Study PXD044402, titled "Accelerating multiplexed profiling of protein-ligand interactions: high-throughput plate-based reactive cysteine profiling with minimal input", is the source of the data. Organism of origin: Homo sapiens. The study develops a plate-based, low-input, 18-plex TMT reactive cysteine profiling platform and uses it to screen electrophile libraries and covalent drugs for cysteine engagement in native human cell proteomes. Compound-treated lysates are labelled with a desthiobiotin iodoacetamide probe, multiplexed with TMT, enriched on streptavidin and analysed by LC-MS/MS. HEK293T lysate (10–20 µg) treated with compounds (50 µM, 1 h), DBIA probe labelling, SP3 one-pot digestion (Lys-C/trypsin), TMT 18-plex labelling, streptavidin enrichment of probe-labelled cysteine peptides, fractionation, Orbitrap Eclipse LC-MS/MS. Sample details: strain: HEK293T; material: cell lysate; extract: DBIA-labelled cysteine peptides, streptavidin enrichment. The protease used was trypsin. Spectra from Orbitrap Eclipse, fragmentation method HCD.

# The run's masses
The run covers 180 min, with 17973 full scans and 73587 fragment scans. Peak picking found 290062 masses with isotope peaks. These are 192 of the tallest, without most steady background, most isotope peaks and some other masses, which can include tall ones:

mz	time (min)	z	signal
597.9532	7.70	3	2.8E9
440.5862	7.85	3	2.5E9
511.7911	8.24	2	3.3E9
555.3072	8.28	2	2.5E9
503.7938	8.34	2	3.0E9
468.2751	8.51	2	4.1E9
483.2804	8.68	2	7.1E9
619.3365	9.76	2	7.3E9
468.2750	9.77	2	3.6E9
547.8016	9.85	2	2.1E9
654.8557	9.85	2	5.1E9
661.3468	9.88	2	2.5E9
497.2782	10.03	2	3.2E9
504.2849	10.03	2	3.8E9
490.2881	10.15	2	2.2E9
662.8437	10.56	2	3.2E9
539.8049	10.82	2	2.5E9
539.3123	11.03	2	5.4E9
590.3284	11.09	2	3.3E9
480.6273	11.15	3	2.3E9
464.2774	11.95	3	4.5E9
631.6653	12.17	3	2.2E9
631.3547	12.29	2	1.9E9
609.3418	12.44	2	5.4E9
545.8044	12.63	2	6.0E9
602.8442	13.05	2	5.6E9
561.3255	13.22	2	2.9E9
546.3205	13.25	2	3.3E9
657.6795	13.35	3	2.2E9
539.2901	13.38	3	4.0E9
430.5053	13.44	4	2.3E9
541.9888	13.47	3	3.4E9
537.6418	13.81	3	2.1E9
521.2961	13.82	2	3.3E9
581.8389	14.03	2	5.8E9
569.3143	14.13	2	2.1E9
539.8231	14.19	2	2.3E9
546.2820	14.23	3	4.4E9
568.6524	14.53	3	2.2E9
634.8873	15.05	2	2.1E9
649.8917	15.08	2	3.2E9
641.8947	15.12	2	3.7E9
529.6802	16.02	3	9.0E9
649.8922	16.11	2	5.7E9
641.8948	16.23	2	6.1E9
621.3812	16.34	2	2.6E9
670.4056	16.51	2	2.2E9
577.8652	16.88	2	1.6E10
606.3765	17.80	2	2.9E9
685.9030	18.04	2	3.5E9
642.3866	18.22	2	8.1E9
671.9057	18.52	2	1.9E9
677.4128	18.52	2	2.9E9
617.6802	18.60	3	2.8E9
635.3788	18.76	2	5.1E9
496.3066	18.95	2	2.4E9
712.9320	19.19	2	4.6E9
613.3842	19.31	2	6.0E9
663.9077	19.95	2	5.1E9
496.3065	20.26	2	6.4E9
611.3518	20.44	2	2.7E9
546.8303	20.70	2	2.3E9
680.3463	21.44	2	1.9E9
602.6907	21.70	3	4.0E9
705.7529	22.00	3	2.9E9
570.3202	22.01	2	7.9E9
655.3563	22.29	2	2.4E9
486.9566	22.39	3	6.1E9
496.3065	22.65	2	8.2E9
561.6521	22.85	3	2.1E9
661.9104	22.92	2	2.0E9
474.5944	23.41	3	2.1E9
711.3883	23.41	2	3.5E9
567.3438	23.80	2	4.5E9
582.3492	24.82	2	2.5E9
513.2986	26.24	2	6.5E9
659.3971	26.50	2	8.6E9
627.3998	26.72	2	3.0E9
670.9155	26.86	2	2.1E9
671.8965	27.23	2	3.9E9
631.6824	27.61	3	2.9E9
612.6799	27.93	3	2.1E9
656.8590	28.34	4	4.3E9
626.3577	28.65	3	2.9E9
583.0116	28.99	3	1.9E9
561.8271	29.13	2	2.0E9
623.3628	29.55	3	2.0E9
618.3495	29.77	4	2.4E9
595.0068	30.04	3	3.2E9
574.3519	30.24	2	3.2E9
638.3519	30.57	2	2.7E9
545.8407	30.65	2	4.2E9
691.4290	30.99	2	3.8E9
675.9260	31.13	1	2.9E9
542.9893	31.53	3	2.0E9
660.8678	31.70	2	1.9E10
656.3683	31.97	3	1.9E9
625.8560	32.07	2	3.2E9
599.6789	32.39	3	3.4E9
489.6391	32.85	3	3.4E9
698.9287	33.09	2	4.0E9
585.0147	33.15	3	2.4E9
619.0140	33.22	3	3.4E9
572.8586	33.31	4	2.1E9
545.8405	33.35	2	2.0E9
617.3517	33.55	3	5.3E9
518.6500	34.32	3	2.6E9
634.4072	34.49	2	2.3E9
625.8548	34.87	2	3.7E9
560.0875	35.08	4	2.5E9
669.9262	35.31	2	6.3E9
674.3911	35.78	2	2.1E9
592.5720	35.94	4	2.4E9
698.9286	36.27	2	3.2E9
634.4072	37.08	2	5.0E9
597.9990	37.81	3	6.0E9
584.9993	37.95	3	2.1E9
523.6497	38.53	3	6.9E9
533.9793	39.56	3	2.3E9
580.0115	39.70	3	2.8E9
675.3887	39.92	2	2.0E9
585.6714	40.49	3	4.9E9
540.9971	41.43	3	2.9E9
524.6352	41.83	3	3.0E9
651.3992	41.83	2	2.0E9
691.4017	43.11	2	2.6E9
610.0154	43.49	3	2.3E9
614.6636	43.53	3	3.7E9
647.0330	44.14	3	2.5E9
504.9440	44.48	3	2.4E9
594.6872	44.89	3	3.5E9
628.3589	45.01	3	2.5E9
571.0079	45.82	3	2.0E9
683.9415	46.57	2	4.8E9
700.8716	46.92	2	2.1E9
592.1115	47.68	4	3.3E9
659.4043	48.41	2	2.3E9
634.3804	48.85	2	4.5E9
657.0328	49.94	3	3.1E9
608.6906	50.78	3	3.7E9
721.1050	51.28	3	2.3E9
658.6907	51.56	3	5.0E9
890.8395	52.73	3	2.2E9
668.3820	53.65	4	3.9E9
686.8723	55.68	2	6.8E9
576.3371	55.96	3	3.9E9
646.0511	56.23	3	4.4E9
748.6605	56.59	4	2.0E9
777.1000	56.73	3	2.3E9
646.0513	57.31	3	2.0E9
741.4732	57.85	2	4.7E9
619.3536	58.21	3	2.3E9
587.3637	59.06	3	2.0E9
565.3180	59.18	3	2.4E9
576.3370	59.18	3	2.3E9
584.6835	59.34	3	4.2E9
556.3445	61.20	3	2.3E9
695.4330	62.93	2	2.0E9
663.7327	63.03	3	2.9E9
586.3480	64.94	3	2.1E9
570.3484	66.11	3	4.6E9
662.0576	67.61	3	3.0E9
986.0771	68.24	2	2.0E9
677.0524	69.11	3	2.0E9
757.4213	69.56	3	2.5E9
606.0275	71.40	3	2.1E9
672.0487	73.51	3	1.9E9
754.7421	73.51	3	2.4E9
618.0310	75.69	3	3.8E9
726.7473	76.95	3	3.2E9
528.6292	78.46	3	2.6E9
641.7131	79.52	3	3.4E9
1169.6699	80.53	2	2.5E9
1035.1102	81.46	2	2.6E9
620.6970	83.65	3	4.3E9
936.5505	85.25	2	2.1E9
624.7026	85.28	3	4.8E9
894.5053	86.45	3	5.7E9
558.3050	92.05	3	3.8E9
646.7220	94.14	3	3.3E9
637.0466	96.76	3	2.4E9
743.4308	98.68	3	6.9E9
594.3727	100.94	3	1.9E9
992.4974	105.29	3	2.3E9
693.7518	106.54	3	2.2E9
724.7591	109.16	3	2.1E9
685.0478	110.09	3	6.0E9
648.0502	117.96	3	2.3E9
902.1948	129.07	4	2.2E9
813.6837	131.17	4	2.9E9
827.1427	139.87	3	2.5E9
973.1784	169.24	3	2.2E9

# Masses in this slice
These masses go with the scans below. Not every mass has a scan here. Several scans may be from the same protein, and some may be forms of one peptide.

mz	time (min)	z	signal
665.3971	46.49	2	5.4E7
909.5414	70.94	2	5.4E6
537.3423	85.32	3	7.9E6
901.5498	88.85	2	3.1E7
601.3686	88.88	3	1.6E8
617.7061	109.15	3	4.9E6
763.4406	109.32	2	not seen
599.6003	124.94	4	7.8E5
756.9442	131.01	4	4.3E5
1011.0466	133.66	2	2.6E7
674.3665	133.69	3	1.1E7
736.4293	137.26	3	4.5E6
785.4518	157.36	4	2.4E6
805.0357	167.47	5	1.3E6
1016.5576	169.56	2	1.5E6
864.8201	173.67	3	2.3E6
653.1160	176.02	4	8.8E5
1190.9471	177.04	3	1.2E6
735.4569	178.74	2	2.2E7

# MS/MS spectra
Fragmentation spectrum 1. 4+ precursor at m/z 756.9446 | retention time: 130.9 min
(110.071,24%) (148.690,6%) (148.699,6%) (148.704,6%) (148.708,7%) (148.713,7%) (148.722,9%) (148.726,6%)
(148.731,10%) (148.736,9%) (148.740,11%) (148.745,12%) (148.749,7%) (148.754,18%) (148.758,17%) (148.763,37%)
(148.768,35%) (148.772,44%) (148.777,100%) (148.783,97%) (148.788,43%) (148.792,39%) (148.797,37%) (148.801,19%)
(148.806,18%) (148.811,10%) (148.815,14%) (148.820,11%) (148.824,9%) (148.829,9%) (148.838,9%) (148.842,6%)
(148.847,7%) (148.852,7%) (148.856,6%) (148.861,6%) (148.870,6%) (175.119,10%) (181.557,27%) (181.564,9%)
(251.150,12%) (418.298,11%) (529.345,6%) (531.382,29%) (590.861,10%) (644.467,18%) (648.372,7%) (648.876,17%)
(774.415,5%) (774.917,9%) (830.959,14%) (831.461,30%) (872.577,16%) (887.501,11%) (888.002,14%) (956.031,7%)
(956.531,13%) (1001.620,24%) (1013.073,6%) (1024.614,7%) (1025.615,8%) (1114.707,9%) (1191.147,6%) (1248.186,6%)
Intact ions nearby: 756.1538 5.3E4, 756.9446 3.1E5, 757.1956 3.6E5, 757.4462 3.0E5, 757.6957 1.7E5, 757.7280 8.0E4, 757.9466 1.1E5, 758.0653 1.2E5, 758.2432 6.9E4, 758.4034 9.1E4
Fragment assignments: 175.119 -> y1 | 529.345 -> y5 | 1024.614 -> y10 | 590.861 -> y11²⁺ | 648.372 -> y12²⁺ | 774.415 -> y14²⁺ | 830.959 -> y15²⁺ | 887.501 -> y16²⁺ | 956.031 -> y17²⁺ | 1191.147 -> y21²⁺ | 418.298 -> b1 | 531.382 -> b2 | 644.467 -> b3 | 872.577 -> b5 | 1001.620 -> b6 | 1114.707 -> b7 | 110.071 -> immonium H | 774.917 -> y14²⁺ isotope | 888.002 -> y16²⁺ isotope | 956.531 -> y17²⁺ isotope | 1025.615 -> y10 isotope
Rank 1: (+304.21)-LIILDEIHLLHDDRGPVLEALVAR
Confidence: confident
Also possible: none in contention
Source protein: U5 small nuclear ribonucleoprotein 200 kDa helicase (SNRNP200, O75643)

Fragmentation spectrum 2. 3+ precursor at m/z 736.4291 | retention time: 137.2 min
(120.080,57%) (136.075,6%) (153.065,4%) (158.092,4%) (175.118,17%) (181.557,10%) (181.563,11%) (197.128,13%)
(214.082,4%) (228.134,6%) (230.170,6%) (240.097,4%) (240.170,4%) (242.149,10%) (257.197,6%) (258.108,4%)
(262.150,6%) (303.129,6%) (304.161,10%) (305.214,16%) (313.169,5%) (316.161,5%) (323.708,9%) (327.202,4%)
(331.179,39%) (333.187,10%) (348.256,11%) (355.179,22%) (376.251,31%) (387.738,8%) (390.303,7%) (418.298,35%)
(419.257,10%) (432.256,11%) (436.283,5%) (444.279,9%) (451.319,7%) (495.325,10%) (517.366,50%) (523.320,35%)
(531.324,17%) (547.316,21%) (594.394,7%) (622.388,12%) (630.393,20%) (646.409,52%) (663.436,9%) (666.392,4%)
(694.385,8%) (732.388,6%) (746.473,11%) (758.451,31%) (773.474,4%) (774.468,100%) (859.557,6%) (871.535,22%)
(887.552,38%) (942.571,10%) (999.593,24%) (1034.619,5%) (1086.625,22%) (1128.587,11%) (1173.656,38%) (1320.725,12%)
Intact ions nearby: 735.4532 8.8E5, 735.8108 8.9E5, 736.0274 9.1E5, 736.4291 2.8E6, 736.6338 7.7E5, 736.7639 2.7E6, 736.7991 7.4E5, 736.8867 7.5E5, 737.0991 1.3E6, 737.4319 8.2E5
Fragment assignments: 175.118 -> y1 | 262.150 -> y2 | 333.187 -> y3 | 432.256 -> y4 | 531.324 -> y5 | 630.393 -> y6 | 758.451 -> y7 | 871.535 -> y8 | 942.571 -> y9 | 999.593 -> y10 | 1086.625 -> y11 | 1173.656 -> y12 | 1320.725 -> y13 | 418.298 -> b1 | 517.366 -> b2 | 646.409 -> b3 | 774.468 -> b4 | 887.552 -> b5 | 1034.619 -> b6 | 158.092 -> y1-NH3 | 316.161 -> y3-NH3 | 390.303 -> a1 | 746.473 -> a4 | 859.557 -> a5 | 228.134 -> internal QV | 240.097 -> internal EQ-H2O | 242.149 -> internal QL | 258.108 -> internal EQ | 303.129 -> internal SSGA | 327.202 -> internal QVV | 120.080 -> immonium F | 305.214 -> whole tag
Rank 1: (+304.21)-LVEQLFSSGAIQVVVASR
Confidence: confident
Also possible: none in contention
Source protein: U5 small nuclear ribonucleoprotein 200 kDa helicase (SNRNP200, O75643)

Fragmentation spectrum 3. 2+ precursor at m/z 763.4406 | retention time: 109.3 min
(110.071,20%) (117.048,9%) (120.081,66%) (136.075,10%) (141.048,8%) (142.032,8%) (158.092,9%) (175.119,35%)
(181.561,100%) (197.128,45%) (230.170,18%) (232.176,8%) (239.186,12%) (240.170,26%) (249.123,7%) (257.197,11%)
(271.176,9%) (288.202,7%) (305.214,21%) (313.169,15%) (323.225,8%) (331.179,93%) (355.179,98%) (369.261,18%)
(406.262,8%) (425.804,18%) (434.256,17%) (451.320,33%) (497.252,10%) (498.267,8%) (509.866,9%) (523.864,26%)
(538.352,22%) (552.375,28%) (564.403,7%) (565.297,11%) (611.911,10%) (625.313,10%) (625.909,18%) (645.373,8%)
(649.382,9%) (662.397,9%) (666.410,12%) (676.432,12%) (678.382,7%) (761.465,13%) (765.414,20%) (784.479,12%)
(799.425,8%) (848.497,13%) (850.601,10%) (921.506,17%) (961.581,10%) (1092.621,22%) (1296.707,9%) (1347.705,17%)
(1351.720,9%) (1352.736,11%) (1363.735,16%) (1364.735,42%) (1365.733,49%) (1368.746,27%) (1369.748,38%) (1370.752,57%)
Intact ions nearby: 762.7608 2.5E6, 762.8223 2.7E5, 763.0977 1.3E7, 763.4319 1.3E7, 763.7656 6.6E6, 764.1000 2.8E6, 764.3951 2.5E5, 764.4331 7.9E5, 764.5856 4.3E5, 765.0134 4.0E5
Fragment assignments: 175.119 -> y1 | 288.202 -> y2 | 662.397 -> y6 | 761.465 -> y7 | 848.497 -> y8 | 961.581 -> y9 | 1092.621 -> y10 | 434.256 -> b1 | 565.297 -> b2 | 678.382 -> b3 | 765.414 -> b4 | 921.506 -> b6 | 158.092 -> y1-NH3 | 271.176 -> y2-NH3 | 645.373 -> y6-NH3 | 406.262 -> a1 | 120.081 -> immonium F | 305.214 -> whole tag
Rank 1: (+304.21)-EMLSVGLGFLR
Confidence: confident
Also possible: none in contention
Source protein: Protein LYRIC (MTDH, Q86UE4)

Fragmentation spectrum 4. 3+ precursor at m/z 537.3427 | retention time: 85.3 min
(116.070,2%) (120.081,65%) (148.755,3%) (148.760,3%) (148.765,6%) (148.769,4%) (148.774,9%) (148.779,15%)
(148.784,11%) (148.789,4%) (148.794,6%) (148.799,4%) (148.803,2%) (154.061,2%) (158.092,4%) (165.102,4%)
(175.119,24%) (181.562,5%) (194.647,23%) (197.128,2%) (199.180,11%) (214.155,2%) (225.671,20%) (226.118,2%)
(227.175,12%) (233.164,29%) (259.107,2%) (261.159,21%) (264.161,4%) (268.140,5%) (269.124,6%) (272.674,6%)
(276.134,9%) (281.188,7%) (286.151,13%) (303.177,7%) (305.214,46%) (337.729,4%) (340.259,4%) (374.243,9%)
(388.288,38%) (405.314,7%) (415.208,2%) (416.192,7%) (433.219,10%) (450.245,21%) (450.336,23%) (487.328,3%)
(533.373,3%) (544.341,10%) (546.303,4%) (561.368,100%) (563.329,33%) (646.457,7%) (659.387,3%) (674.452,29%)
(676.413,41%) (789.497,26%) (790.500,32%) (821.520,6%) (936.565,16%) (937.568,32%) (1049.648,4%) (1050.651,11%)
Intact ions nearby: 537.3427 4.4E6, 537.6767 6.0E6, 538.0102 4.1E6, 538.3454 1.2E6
Fragment assignments: 175.119 -> y1 | 303.177 -> y2 | 450.245 -> y3 | 563.329 -> y4 | 676.413 -> y5 | 789.497 -> y6 | 936.565 -> y7 | 1049.648 -> y8 | 561.368 -> b2 | 281.188 -> b2²⁺ | 674.452 -> b3 | 337.729 -> b3²⁺ | 821.520 -> b4 | 158.092 -> y1-NH3 | 286.151 -> y2-NH3 | 433.219 -> y3-NH3 | 546.303 -> y4-NH3 | 659.387 -> y5-NH3 | 544.341 -> b2-NH3 | 272.674 -> b2-NH3²⁺ | 405.314 -> a1 | 533.373 -> a2 | 646.457 -> a3 | 199.180 -> internal IL-CO | 227.175 -> internal IL | 233.164 -> internal IF-CO | 261.159 -> internal IF | 276.134 -> internal FQ | 340.259 -> internal ILL | 374.243 -> internal IFI | 487.328 -> internal IFIL | 120.081 -> immonium F | 305.214 -> whole tag
Rank 1: K(+304.21)QIFILLFQR
Confidence: leaning
Also possible: (+304.21)-KQIFILLFQR - doubtful
Too few site-determining ions to place the modification firmly.
Source protein: Exportin-2 (CSE1L, P55060)

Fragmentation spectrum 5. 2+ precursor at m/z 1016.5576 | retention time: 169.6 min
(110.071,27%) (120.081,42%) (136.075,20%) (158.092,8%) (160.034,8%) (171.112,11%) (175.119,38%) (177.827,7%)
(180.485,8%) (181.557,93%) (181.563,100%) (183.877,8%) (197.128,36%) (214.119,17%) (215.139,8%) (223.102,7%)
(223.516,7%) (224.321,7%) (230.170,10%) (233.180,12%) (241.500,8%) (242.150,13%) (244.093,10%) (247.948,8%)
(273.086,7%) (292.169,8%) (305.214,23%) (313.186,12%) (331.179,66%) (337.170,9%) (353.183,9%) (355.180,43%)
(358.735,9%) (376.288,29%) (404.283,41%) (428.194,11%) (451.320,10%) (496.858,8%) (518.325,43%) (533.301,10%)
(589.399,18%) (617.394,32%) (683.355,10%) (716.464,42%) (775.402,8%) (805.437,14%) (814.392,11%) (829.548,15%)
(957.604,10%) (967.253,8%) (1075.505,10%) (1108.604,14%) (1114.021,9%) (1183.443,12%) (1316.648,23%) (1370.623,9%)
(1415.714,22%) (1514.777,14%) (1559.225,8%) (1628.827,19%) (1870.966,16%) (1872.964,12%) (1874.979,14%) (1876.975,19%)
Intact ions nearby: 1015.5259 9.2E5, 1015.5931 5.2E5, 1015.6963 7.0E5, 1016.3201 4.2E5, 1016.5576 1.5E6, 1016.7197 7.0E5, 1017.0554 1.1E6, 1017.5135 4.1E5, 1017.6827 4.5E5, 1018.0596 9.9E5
Fragment assignments: 175.119 -> y1 | 683.355 -> y5 | 814.392 -> y6 | 1075.505 -> y8 | 1316.648 -> y10 | 1415.714 -> y11 | 1514.777 -> y12 | 1628.827 -> y13 | 404.283 -> b1 | 518.325 -> b2 | 617.394 -> b3 | 716.464 -> b4 | 829.548 -> b5 | 957.604 -> b6 | 158.092 -> y1-NH3 | 376.288 -> a1 | 589.399 -> a3 | 313.186 -> internal NVV | 120.081 -> immonium F | 136.075 -> immonium Y | 305.214 -> whole tag
Rank 1: (+304.21)-VNVVLQNFMYTMLR
Confidence: confident
Also possible: none in contention
Source protein: Protein SDA1 homolog (SDAD1, Q9NVU7)

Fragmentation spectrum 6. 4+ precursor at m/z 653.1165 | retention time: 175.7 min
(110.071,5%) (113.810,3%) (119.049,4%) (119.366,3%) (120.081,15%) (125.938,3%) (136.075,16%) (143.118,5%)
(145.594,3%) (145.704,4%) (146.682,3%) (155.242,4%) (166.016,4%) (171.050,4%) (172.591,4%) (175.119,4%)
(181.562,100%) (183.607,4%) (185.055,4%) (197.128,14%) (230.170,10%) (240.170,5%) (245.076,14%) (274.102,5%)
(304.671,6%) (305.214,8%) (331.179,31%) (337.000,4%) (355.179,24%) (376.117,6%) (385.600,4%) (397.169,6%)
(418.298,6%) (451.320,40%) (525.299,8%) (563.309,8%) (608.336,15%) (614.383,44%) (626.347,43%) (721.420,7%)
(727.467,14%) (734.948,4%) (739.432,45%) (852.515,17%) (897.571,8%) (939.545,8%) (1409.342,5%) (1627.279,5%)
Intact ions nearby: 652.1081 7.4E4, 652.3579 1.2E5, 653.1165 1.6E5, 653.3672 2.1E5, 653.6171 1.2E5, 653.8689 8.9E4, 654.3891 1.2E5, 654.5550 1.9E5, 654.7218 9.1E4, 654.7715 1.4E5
Fragment assignments: 451.320 -> y1 | 614.383 -> y2 | 727.467 -> y3 | 897.571 -> y5 | 525.299 -> b2 | 626.347 -> b3 | 739.432 -> b4 | 852.515 -> b5 | 939.545 -> b6 | 608.336 -> b3-H2O | 721.420 -> b4-H2O | 245.076 -> internal DE | 274.102 -> internal SEG | 376.117 -> internal DEM | 136.075 -> immonium Y | 305.214 -> whole tag
Rank 1: (+304.21)-GYTLLSEGIDEMVGIIYK(+304.21)
Confidence: confident
Also possible: none in contention
Source protein: U5 small nuclear ribonucleoprotein 200 kDa helicase (SNRNP200, O75643)

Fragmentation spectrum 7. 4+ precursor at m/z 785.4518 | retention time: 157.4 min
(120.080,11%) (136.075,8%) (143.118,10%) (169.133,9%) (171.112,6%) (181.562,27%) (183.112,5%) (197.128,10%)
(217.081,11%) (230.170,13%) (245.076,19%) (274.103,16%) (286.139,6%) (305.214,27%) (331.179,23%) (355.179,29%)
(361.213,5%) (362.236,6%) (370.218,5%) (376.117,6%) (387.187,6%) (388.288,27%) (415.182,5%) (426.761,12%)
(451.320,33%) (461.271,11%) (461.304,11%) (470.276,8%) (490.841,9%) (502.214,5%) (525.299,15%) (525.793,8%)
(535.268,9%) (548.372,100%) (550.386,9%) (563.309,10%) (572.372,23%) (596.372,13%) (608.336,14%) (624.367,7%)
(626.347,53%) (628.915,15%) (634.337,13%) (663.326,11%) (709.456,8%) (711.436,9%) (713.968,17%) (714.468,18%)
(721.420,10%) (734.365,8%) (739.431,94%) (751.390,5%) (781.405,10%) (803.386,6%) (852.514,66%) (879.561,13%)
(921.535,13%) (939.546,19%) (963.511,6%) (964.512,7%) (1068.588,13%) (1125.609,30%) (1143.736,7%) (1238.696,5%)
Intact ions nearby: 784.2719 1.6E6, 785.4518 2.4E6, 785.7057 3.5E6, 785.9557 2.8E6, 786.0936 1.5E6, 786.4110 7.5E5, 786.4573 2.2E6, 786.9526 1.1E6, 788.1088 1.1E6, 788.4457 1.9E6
Against scan 6, this peptide measures about 529.34 Da heavier. Shared peaks include that scan's b2, b3, b4, b5, b6 and y1. Shifted by that mass: scan 6's y2 to 1143.736 (y4 here).
Fragment assignments: 451.320 -> y1 | 548.372 -> y2 | 490.841 -> y3²⁺ | 1143.736 -> y4 | 572.372 -> y4²⁺ | 628.915 -> y5²⁺ | 713.968 -> y7²⁺ | 362.236 -> b1 | 525.299 -> b2 | 626.347 -> b3 | 739.431 -> b4 | 852.514 -> b5 | 939.546 -> b6 | 1068.588 -> b7 | 1125.609 -> b8 | 1238.696 -> b9 | 608.336 -> b3-H2O | 721.420 -> b4-H2O | 921.535 -> b6-H2O | 711.436 -> a4 | 143.118 -> internal GI-CO | 171.112 -> internal GI | 217.081 -> internal SE | 245.076 -> internal DE | 274.103 -> internal SEG | 286.139 -> internal GID | 376.117 -> internal DEM | 387.187 -> internal LSEG | 415.182 -> internal EGID | 596.372 -> internal YK(+304.21) | 709.456 -> internal IYK(+304.21) | 136.075 -> immonium Y | 305.214 -> whole tag | 714.468 -> y7²⁺ isotope
Rank 1: (+304.21)-GYTLLSEGIDEMVGIIYK(+304.21)PK(+304.21)
Confidence: confident
Also possible: none in contention
Source protein: U5 small nuclear ribonucleoprotein 200 kDa helicase (SNRNP200, O75643)

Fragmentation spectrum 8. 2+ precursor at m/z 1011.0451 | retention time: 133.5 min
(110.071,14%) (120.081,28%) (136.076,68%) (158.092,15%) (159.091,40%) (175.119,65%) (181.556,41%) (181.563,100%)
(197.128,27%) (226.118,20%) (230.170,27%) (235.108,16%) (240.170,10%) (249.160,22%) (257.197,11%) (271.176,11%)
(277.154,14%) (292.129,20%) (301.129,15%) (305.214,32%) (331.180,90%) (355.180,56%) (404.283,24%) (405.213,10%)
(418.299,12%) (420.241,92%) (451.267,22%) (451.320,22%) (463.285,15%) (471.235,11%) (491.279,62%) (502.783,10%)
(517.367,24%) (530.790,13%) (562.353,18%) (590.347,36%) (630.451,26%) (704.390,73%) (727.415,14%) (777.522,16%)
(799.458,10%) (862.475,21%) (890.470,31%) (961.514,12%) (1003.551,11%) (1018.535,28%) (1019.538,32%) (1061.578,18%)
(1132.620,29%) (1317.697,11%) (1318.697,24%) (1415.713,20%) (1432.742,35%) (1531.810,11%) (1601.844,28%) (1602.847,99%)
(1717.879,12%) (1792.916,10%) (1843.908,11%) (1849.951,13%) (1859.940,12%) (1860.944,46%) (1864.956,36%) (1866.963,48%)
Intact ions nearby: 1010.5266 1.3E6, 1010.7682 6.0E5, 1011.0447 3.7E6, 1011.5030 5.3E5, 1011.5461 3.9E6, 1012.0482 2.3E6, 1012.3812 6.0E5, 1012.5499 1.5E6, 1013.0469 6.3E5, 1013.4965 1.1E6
Fragment assignments: 175.119 -> y1 | 451.267 -> y3 | 727.415 -> y5 | 961.514 -> y7 | 1018.535 -> y8 | 1317.697 -> y10 | 1601.844 -> y13 | 420.241 -> b1 | 491.279 -> b2 | 590.347 -> b3 | 704.390 -> b4 | 890.470 -> b5 | 1003.551 -> b6 | 158.092 -> y1-NH3 | 271.176 -> y2-NH3 | 463.285 -> a2 | 562.353 -> a3 | 862.475 -> a5 | 292.129 -> internal GYA | 405.213 -> internal LGYA | 471.235 -> internal AVNW | 136.076 -> immonium Y | 159.091 -> immonium W | 305.214 -> whole tag | 1019.538 -> y8 isotope
Rank 1: (+304.21)-DAVNWLGYAYLYIR
Confidence: confident
Also possible: none in contention
Source protein: U5 small nuclear ribonucleoprotein 200 kDa helicase (SNRNP200, O75643)

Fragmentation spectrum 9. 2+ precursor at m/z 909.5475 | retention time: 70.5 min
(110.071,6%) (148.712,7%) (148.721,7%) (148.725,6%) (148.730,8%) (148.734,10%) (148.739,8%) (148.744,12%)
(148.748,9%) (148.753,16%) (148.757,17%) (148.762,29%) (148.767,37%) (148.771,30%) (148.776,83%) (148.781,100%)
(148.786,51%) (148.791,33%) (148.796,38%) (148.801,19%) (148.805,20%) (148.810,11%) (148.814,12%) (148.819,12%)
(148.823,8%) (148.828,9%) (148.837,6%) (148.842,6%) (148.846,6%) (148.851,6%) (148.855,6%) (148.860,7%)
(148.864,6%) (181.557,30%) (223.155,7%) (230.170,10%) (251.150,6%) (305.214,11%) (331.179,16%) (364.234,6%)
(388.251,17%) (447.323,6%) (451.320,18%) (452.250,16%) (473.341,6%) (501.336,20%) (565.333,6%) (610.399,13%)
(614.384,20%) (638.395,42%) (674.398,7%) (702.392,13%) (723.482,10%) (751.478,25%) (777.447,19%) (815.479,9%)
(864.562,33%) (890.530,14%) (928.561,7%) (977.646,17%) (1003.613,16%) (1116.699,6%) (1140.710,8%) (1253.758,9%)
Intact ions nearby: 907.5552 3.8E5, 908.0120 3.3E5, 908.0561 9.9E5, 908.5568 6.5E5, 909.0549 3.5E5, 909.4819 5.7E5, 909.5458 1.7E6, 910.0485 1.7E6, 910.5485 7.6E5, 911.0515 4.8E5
Fragment assignments: 451.320 -> y1 | 614.384 -> y2 | 777.447 -> y3 | 890.530 -> y4 | 1003.613 -> y5 | 1116.699 -> y6 | 1253.758 -> y7 | 452.250 -> b1 | 565.333 -> b2 | 702.392 -> b3 | 815.479 -> b4 | 928.561 -> b5 | 501.336 -> b2-CH4SO | 638.395 -> b3-CH4SO | 751.478 -> b4-CH4SO | 864.562 -> b5-CH4SO | 977.646 -> b6-CH4SO | 1140.710 -> b7-CH4SO | 674.398 -> a3 | 110.071 -> immonium H | 305.214 -> whole tag
Rank 1: (+304.21)-M(+15.99)IHILLYYK(+304.21)
Confidence: confident
Also possible: none in contention
Source protein: 26S proteasome non-ATPase regulatory subunit 10 (PSMD10, O75832)

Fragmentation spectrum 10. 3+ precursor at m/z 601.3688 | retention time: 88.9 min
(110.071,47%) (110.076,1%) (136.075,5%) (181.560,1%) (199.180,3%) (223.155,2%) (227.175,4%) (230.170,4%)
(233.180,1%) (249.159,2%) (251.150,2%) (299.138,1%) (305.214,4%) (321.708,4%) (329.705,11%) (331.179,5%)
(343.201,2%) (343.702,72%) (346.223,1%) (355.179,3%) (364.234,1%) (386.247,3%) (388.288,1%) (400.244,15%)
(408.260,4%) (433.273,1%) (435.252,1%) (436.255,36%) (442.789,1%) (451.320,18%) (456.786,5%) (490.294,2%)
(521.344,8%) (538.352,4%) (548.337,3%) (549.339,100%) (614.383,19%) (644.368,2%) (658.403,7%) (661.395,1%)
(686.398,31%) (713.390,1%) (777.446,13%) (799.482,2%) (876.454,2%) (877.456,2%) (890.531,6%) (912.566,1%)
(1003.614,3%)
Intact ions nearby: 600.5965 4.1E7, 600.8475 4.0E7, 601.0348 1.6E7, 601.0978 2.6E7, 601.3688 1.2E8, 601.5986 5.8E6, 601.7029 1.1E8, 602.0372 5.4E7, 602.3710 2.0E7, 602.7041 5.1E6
Against scan 9, this peptide measures about 16.00 Da lighter. The peaks in common include scan 9's y1, y2, y3, y4 and y5. Shifted by that mass: that scan's b1 to 436.255, b2 to 549.339, b3 to 686.398, b4 to 799.482, b5 to 912.566.
Fragment assignments: 451.320 -> y1 | 614.383 -> y2 | 777.446 -> y3 | 890.531 -> y4 | 1003.614 -> y5 | 436.255 -> b1 | 549.339 -> b2 | 686.398 -> b3 | 343.702 -> b3²⁺ | 799.482 -> b4 | 400.244 -> b4²⁺ | 912.566 -> b5 | 456.786 -> b5²⁺ | 408.260 -> a1 | 521.344 -> a2 | 658.403 -> a3 | 199.180 -> internal IL-CO | 223.155 -> internal IH-CO | 227.175 -> internal IL | 251.150 -> internal IH | 364.234 -> internal IHI | 110.071 -> immonium H | 136.075 -> immonium Y | 305.214 -> whole tag
Rank 1: (+304.21)-MIHILLYYK(+304.21)
Confidence: confident
Also possible: none in contention
Source protein: 26S proteasome non-ATPase regulatory subunit 10 (PSMD10, O75832)

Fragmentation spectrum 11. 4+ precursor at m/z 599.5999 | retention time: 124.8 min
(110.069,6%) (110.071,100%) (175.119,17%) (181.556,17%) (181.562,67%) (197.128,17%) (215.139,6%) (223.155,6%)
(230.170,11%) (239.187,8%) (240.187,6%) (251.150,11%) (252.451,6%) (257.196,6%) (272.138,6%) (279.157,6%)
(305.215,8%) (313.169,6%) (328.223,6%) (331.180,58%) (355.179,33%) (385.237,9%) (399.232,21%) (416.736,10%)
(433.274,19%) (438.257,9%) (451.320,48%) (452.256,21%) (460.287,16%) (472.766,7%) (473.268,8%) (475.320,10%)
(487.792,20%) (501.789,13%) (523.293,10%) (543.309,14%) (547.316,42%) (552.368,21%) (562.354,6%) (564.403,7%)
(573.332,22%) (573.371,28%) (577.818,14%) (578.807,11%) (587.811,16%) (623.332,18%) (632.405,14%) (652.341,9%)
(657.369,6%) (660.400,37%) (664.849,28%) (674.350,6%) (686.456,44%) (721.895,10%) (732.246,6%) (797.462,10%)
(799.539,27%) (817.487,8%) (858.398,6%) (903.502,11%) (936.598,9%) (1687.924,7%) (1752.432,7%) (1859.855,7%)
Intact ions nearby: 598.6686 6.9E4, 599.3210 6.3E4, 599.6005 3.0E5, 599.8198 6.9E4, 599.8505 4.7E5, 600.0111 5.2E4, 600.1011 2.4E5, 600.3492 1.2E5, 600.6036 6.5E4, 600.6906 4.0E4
Fragment assignments: 175.119 -> y1 | 460.287 -> y4 | 573.371 -> y5 | 686.456 -> y6 | 799.539 -> y7 | 936.598 -> y8 | 433.274 -> b1 | 547.316 -> b2 | 660.400 -> b3 | 797.462 -> b4 | 399.232 -> b4²⁺ | 472.766 -> b5²⁺ | 523.293 -> b6²⁺ | 587.811 -> b7²⁺ | 623.332 -> b8²⁺ | 578.807 -> b7-H2O²⁺ | 664.849 -> b9-H2O²⁺ | 903.502 -> b13-NH3²⁺ | 632.405 -> a3 | 197.128 -> internal TL-H2O | 215.139 -> internal TL | 223.155 -> internal LH-CO | 251.150 -> internal LH | 328.223 -> internal LLT | 110.071 -> immonium H | 305.215 -> whole tag | 473.268 -> b5²⁺ isotope
Rank 1: (+304.21)-QNLHFTEATLHLLLTLAR
Confidence: confident
Also possible: none in contention
Source protein: Nucleoporin NUP188 (NUP188, Q5SRE5)

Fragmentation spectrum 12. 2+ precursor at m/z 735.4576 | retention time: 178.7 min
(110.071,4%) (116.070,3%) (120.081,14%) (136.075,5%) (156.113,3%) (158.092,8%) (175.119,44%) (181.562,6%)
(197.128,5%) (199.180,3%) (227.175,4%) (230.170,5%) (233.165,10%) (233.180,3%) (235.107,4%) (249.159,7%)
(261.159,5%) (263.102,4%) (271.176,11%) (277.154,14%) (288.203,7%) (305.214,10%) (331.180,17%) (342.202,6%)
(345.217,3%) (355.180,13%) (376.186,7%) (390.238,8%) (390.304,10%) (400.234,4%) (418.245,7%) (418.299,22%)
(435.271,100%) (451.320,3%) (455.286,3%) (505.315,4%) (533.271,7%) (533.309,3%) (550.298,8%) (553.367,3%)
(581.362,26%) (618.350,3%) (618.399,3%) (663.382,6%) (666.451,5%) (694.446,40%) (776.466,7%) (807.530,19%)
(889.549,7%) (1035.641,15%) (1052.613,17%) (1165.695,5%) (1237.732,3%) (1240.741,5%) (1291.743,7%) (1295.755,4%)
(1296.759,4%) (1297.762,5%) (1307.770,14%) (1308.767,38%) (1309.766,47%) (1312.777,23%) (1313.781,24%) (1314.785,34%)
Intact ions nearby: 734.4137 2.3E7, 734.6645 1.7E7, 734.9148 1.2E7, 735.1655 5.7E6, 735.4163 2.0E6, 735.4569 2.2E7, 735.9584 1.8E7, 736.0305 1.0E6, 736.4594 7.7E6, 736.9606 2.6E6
Fragment assignments: 175.119 -> y1 | 288.203 -> y2 | 435.271 -> y3 | 550.298 -> y4 | 663.382 -> y5 | 776.466 -> y6 | 889.549 -> y7 | 1052.613 -> y8 | 418.299 -> b1 | 581.362 -> b2 | 694.446 -> b3 | 807.530 -> b4 | 1035.641 -> b6 | 158.092 -> y1-NH3 | 271.176 -> y2-NH3 | 418.245 -> y3-NH3 | 533.271 -> y4-NH3 | 390.304 -> a1 | 553.367 -> a2 | 666.451 -> a3 | 199.180 -> internal LI-CO | 227.175 -> internal LI | 233.165 -> internal FL-CO | 235.107 -> internal DF-CO | 249.159 -> internal YL-CO | 261.159 -> internal FL | 263.102 -> internal DF | 277.154 -> internal YL | 342.202 -> internal ILD | 376.186 -> internal LDF | 390.238 -> internal YLI | 455.286 -> internal LILD | 120.081 -> immonium F | 136.075 -> immonium Y | 305.214 -> whole tag
Rank 1: (+304.21)-LYLILDFLR
Confidence: confident
Also possible: none in contention
Source protein: Ribosomal protein S6 kinase alpha-1 (RPS6KA1, Q15418) (or a close relative)

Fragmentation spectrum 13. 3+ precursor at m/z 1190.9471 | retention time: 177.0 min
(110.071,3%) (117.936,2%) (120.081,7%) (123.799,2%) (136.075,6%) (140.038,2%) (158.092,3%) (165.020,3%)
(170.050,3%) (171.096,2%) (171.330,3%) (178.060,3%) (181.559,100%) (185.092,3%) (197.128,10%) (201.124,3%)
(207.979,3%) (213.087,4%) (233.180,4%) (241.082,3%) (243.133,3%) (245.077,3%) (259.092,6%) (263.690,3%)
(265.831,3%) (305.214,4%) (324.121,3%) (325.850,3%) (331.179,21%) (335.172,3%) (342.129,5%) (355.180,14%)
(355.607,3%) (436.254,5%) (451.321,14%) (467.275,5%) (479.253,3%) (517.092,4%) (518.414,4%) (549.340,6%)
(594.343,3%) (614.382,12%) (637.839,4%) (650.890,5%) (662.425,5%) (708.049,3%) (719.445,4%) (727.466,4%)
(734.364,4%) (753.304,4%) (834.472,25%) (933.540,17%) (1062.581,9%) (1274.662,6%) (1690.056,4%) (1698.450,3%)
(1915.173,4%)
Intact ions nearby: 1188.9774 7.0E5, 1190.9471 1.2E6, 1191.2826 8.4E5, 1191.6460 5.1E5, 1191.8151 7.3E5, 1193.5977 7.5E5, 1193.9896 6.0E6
Fragment assignments: 451.321 -> y1 | 614.382 -> y2 | 727.466 -> y3 | 436.254 -> b1 | 549.340 -> b2 | 662.425 -> b3 | 719.445 -> b4 | 834.472 -> b5 | 933.540 -> b6 | 1062.581 -> b7 | 1274.662 -> b9-H2O | 136.075 -> immonium Y | 305.214 -> whole tag
Rank 1: (+304.21)-MILGDVEETVTTIEIDEETYEEIYK(+304.21)
Confidence: fairly confident
Also possible: none in contention
Source protein: U6 snRNA-associated Sm-like protein LSm3 (LSM3, P62310)

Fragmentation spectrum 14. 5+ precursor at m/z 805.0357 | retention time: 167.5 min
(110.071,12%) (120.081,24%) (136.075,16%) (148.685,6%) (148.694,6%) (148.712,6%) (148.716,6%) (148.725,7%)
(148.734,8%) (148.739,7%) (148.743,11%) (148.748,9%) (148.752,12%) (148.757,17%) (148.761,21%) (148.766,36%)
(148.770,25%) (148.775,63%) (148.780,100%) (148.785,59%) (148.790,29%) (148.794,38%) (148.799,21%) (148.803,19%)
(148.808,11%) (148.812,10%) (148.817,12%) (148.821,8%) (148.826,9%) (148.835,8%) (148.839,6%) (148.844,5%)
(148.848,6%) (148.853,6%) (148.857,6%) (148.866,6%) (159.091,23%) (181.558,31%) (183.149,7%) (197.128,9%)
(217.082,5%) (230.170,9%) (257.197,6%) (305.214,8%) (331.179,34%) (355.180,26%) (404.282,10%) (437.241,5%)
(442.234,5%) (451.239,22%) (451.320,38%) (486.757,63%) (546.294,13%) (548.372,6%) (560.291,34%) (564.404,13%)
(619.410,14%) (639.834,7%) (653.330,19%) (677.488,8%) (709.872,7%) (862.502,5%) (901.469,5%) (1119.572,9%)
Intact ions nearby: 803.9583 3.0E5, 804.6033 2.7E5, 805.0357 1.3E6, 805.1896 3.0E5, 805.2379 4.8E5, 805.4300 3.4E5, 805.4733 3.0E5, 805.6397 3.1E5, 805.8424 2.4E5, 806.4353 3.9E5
Fragment assignments: 451.320 -> y1 | 564.404 -> y2 | 677.488 -> y3 | 404.282 -> b1 | 901.469 -> b6 | 451.239 -> b6²⁺ | 486.757 -> b7²⁺ | 1119.572 -> b8 | 560.291 -> b8²⁺ | 653.330 -> b9²⁺ | 709.872 -> b10²⁺ | 442.234 -> b6-H2O²⁺ | 110.071 -> immonium H | 120.081 -> immonium F | 136.075 -> immonium Y | 159.091 -> immonium W | 305.214 -> whole tag
Rank 1: (+304.21)-VHGSSEAFWILVEDVDSEVILHHEYFLLK(+304.21) with an M+1 precursor
Confidence: fairly confident
Also possible: none in contention
Source protein: U5 small nuclear ribonucleoprotein 200 kDa helicase (SNRNP200, O75643)

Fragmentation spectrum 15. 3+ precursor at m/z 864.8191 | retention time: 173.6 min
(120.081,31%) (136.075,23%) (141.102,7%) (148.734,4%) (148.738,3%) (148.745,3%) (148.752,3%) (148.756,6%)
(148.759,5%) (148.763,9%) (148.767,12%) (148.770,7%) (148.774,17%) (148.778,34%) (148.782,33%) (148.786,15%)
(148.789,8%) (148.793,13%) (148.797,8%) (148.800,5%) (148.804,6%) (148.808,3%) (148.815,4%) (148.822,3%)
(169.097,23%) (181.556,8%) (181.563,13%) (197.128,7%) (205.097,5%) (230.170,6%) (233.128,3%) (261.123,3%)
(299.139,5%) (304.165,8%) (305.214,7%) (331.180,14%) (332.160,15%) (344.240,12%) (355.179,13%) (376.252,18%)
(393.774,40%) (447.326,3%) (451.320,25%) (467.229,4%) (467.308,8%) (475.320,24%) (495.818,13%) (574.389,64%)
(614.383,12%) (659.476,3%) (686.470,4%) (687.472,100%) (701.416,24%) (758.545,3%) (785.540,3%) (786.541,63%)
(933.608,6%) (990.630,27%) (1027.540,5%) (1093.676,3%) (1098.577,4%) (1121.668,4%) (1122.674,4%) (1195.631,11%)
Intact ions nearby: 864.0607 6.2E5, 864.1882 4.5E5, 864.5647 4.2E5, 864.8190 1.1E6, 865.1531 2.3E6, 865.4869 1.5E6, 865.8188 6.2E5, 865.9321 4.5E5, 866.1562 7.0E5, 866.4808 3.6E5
Fragment assignments: 451.320 -> y1 | 614.383 -> y2 | 701.416 -> y3 | 1027.540 -> y5 | 1098.577 -> y6 | 1195.631 -> y7 | 376.252 -> b1 | 475.320 -> b2 | 574.389 -> b3 | 687.472 -> b4 | 786.541 -> b5 | 933.608 -> b6 | 990.630 -> b7 | 1121.668 -> b8 | 447.326 -> a2 | 659.476 -> a4 | 758.545 -> a5 | 1093.676 -> a8 | 141.102 -> internal PA-CO | 169.097 -> internal PA | 205.097 -> internal FG | 233.128 -> internal YP-CO | 261.123 -> internal YP | 304.165 -> internal VFG | 332.160 -> internal YPA | 120.081 -> immonium F | 136.075 -> immonium Y | 305.214 -> whole tag | 1122.674 -> b8 isotope
Rank 1: (+304.21)-AVVLVFGMLYPAYYSYK(+304.21)
Confidence: confident
Also possible: none in contention
Source protein: Receptor expression-enhancing protein 3 (REEP3, Q6NUK4)

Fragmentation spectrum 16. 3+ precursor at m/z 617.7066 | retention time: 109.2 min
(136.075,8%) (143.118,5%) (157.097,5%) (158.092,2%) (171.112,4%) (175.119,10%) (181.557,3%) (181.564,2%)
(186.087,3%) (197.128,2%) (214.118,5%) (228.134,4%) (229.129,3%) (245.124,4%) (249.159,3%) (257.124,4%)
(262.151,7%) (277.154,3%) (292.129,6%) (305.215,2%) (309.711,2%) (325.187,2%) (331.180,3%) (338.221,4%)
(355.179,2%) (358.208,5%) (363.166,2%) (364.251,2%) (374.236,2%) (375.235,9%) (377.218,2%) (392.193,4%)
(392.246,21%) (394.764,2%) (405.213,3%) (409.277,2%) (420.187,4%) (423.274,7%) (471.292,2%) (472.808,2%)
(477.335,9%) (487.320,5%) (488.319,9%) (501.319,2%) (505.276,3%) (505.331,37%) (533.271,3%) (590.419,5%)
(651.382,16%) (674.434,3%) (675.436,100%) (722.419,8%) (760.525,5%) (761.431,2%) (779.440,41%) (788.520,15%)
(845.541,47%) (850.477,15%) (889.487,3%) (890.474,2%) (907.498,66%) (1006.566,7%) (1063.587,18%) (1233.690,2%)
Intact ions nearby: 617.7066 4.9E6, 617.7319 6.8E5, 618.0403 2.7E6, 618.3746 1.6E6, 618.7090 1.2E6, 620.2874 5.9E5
Fragment assignments: 175.119 -> y1 | 262.151 -> y2 | 375.235 -> y3 | 488.319 -> y4 | 651.382 -> y5 | 722.419 -> y6 | 779.440 -> y7 | 850.477 -> y8 | 907.498 -> y9 | 1006.566 -> y10 | 1063.587 -> y11 | 1233.690 -> y13 | 392.246 -> b1 | 505.331 -> b2 | 675.436 -> b4 | 788.520 -> b5 | 845.541 -> b6 | 158.092 -> y1-NH3 | 245.124 -> y2-NH3 | 358.208 -> y3-NH3 | 471.292 -> y4-NH3 | 761.431 -> y7-H2O | 889.487 -> y9-H2O | 890.474 -> y9-NH3 | 487.320 -> b2-H2O | 364.251 -> a1 | 477.335 -> a2 | 590.419 -> a3 | 760.525 -> a5 | 143.118 -> internal IG-CO | 157.097 -> internal GV | 171.112 -> internal IG | 186.087 -> internal GAG | 214.118 -> internal GVG | 228.134 -> internal GIG | 249.159 -> internal YI-CO | 257.124 -> internal GAGA | 277.154 -> internal YI | 292.129 -> internal GAY | 363.166 -> internal AGAY | 405.213 -> internal GAYI | 136.075 -> immonium Y | 305.215 -> whole tag
Rank 1: (+304.21)-SIIGIGVGAGAYILSR
Confidence: confident
Also possible: none in contention
Source protein: Protein NDRG3 (NDRG3, Q9UGV2)

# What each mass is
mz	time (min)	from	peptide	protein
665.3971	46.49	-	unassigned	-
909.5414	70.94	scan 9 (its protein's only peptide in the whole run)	(+304.21)-M(+15.99)IHILLYYK(+304.21)	PSMD10 (rests on one peptide)
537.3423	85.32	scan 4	K(+304.21)QIFILLFQR (site uncertain)	CSE1L
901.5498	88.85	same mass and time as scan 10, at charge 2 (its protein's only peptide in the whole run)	(+304.21)-MIHILLYYK(+304.21)	PSMD10 (rests on one peptide)
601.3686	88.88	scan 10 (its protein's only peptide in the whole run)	(+304.21)-MIHILLYYK(+304.21)	PSMD10 (rests on one peptide)
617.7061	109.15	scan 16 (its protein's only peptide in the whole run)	(+304.21)-SIIGIGVGAGAYILSR	NDRG3 (rests on one peptide)
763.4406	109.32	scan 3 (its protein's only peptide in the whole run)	(+304.21)-EMLSVGLGFLR	MTDH (rests on one peptide)
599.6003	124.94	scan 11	(+304.21)-QNLHFTEATLHLLLTLAR	NUP188
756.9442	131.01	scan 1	(+304.21)-LIILDEIHLLHDDRGPVLEALVAR	SNRNP200
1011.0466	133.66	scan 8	(+304.21)-DAVNWLGYAYLYIR	SNRNP200
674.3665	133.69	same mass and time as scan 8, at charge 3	(+304.21)-DAVNWLGYAYLYIR	SNRNP200
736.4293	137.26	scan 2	(+304.21)-LVEQLFSSGAIQVVVASR	SNRNP200
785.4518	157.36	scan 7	(+304.21)-GYTLLSEGIDEMVGIIYK(+304.21)PK(+304.21)	SNRNP200
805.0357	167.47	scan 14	(+304.21)-VHGSSEAFWILVEDVDSEVILHHEYFLLK(+304.21) with an M+1 precursor	SNRNP200
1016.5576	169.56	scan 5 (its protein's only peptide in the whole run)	(+304.21)-VNVVLQNFMYTMLR	SDAD1 (rests on one peptide)
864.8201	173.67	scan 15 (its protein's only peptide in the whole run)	(+304.21)-AVVLVFGMLYPAYYSYK(+304.21)	REEP3 (rests on one peptide)
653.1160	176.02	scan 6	(+304.21)-GYTLLSEGIDEMVGIIYK(+304.21)	SNRNP200
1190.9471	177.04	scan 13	(+304.21)-MILGDVEETVTTIEIDEETYEEIYK(+304.21)	LSM3
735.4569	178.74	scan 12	(+304.21)-LYLILDFLR	RPS6KA1 (or a close relative)

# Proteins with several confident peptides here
- Scans 1, 2, 6, 7, 8 and 14: 6 peptides of U5 small nuclear ribonucleoprotein 200 kDa helicase (SNRNP200, O75643). These scans cover residues 86-105, 611-634, 915-928, 1214-1242 and 1631-1648 of its 2136 residues.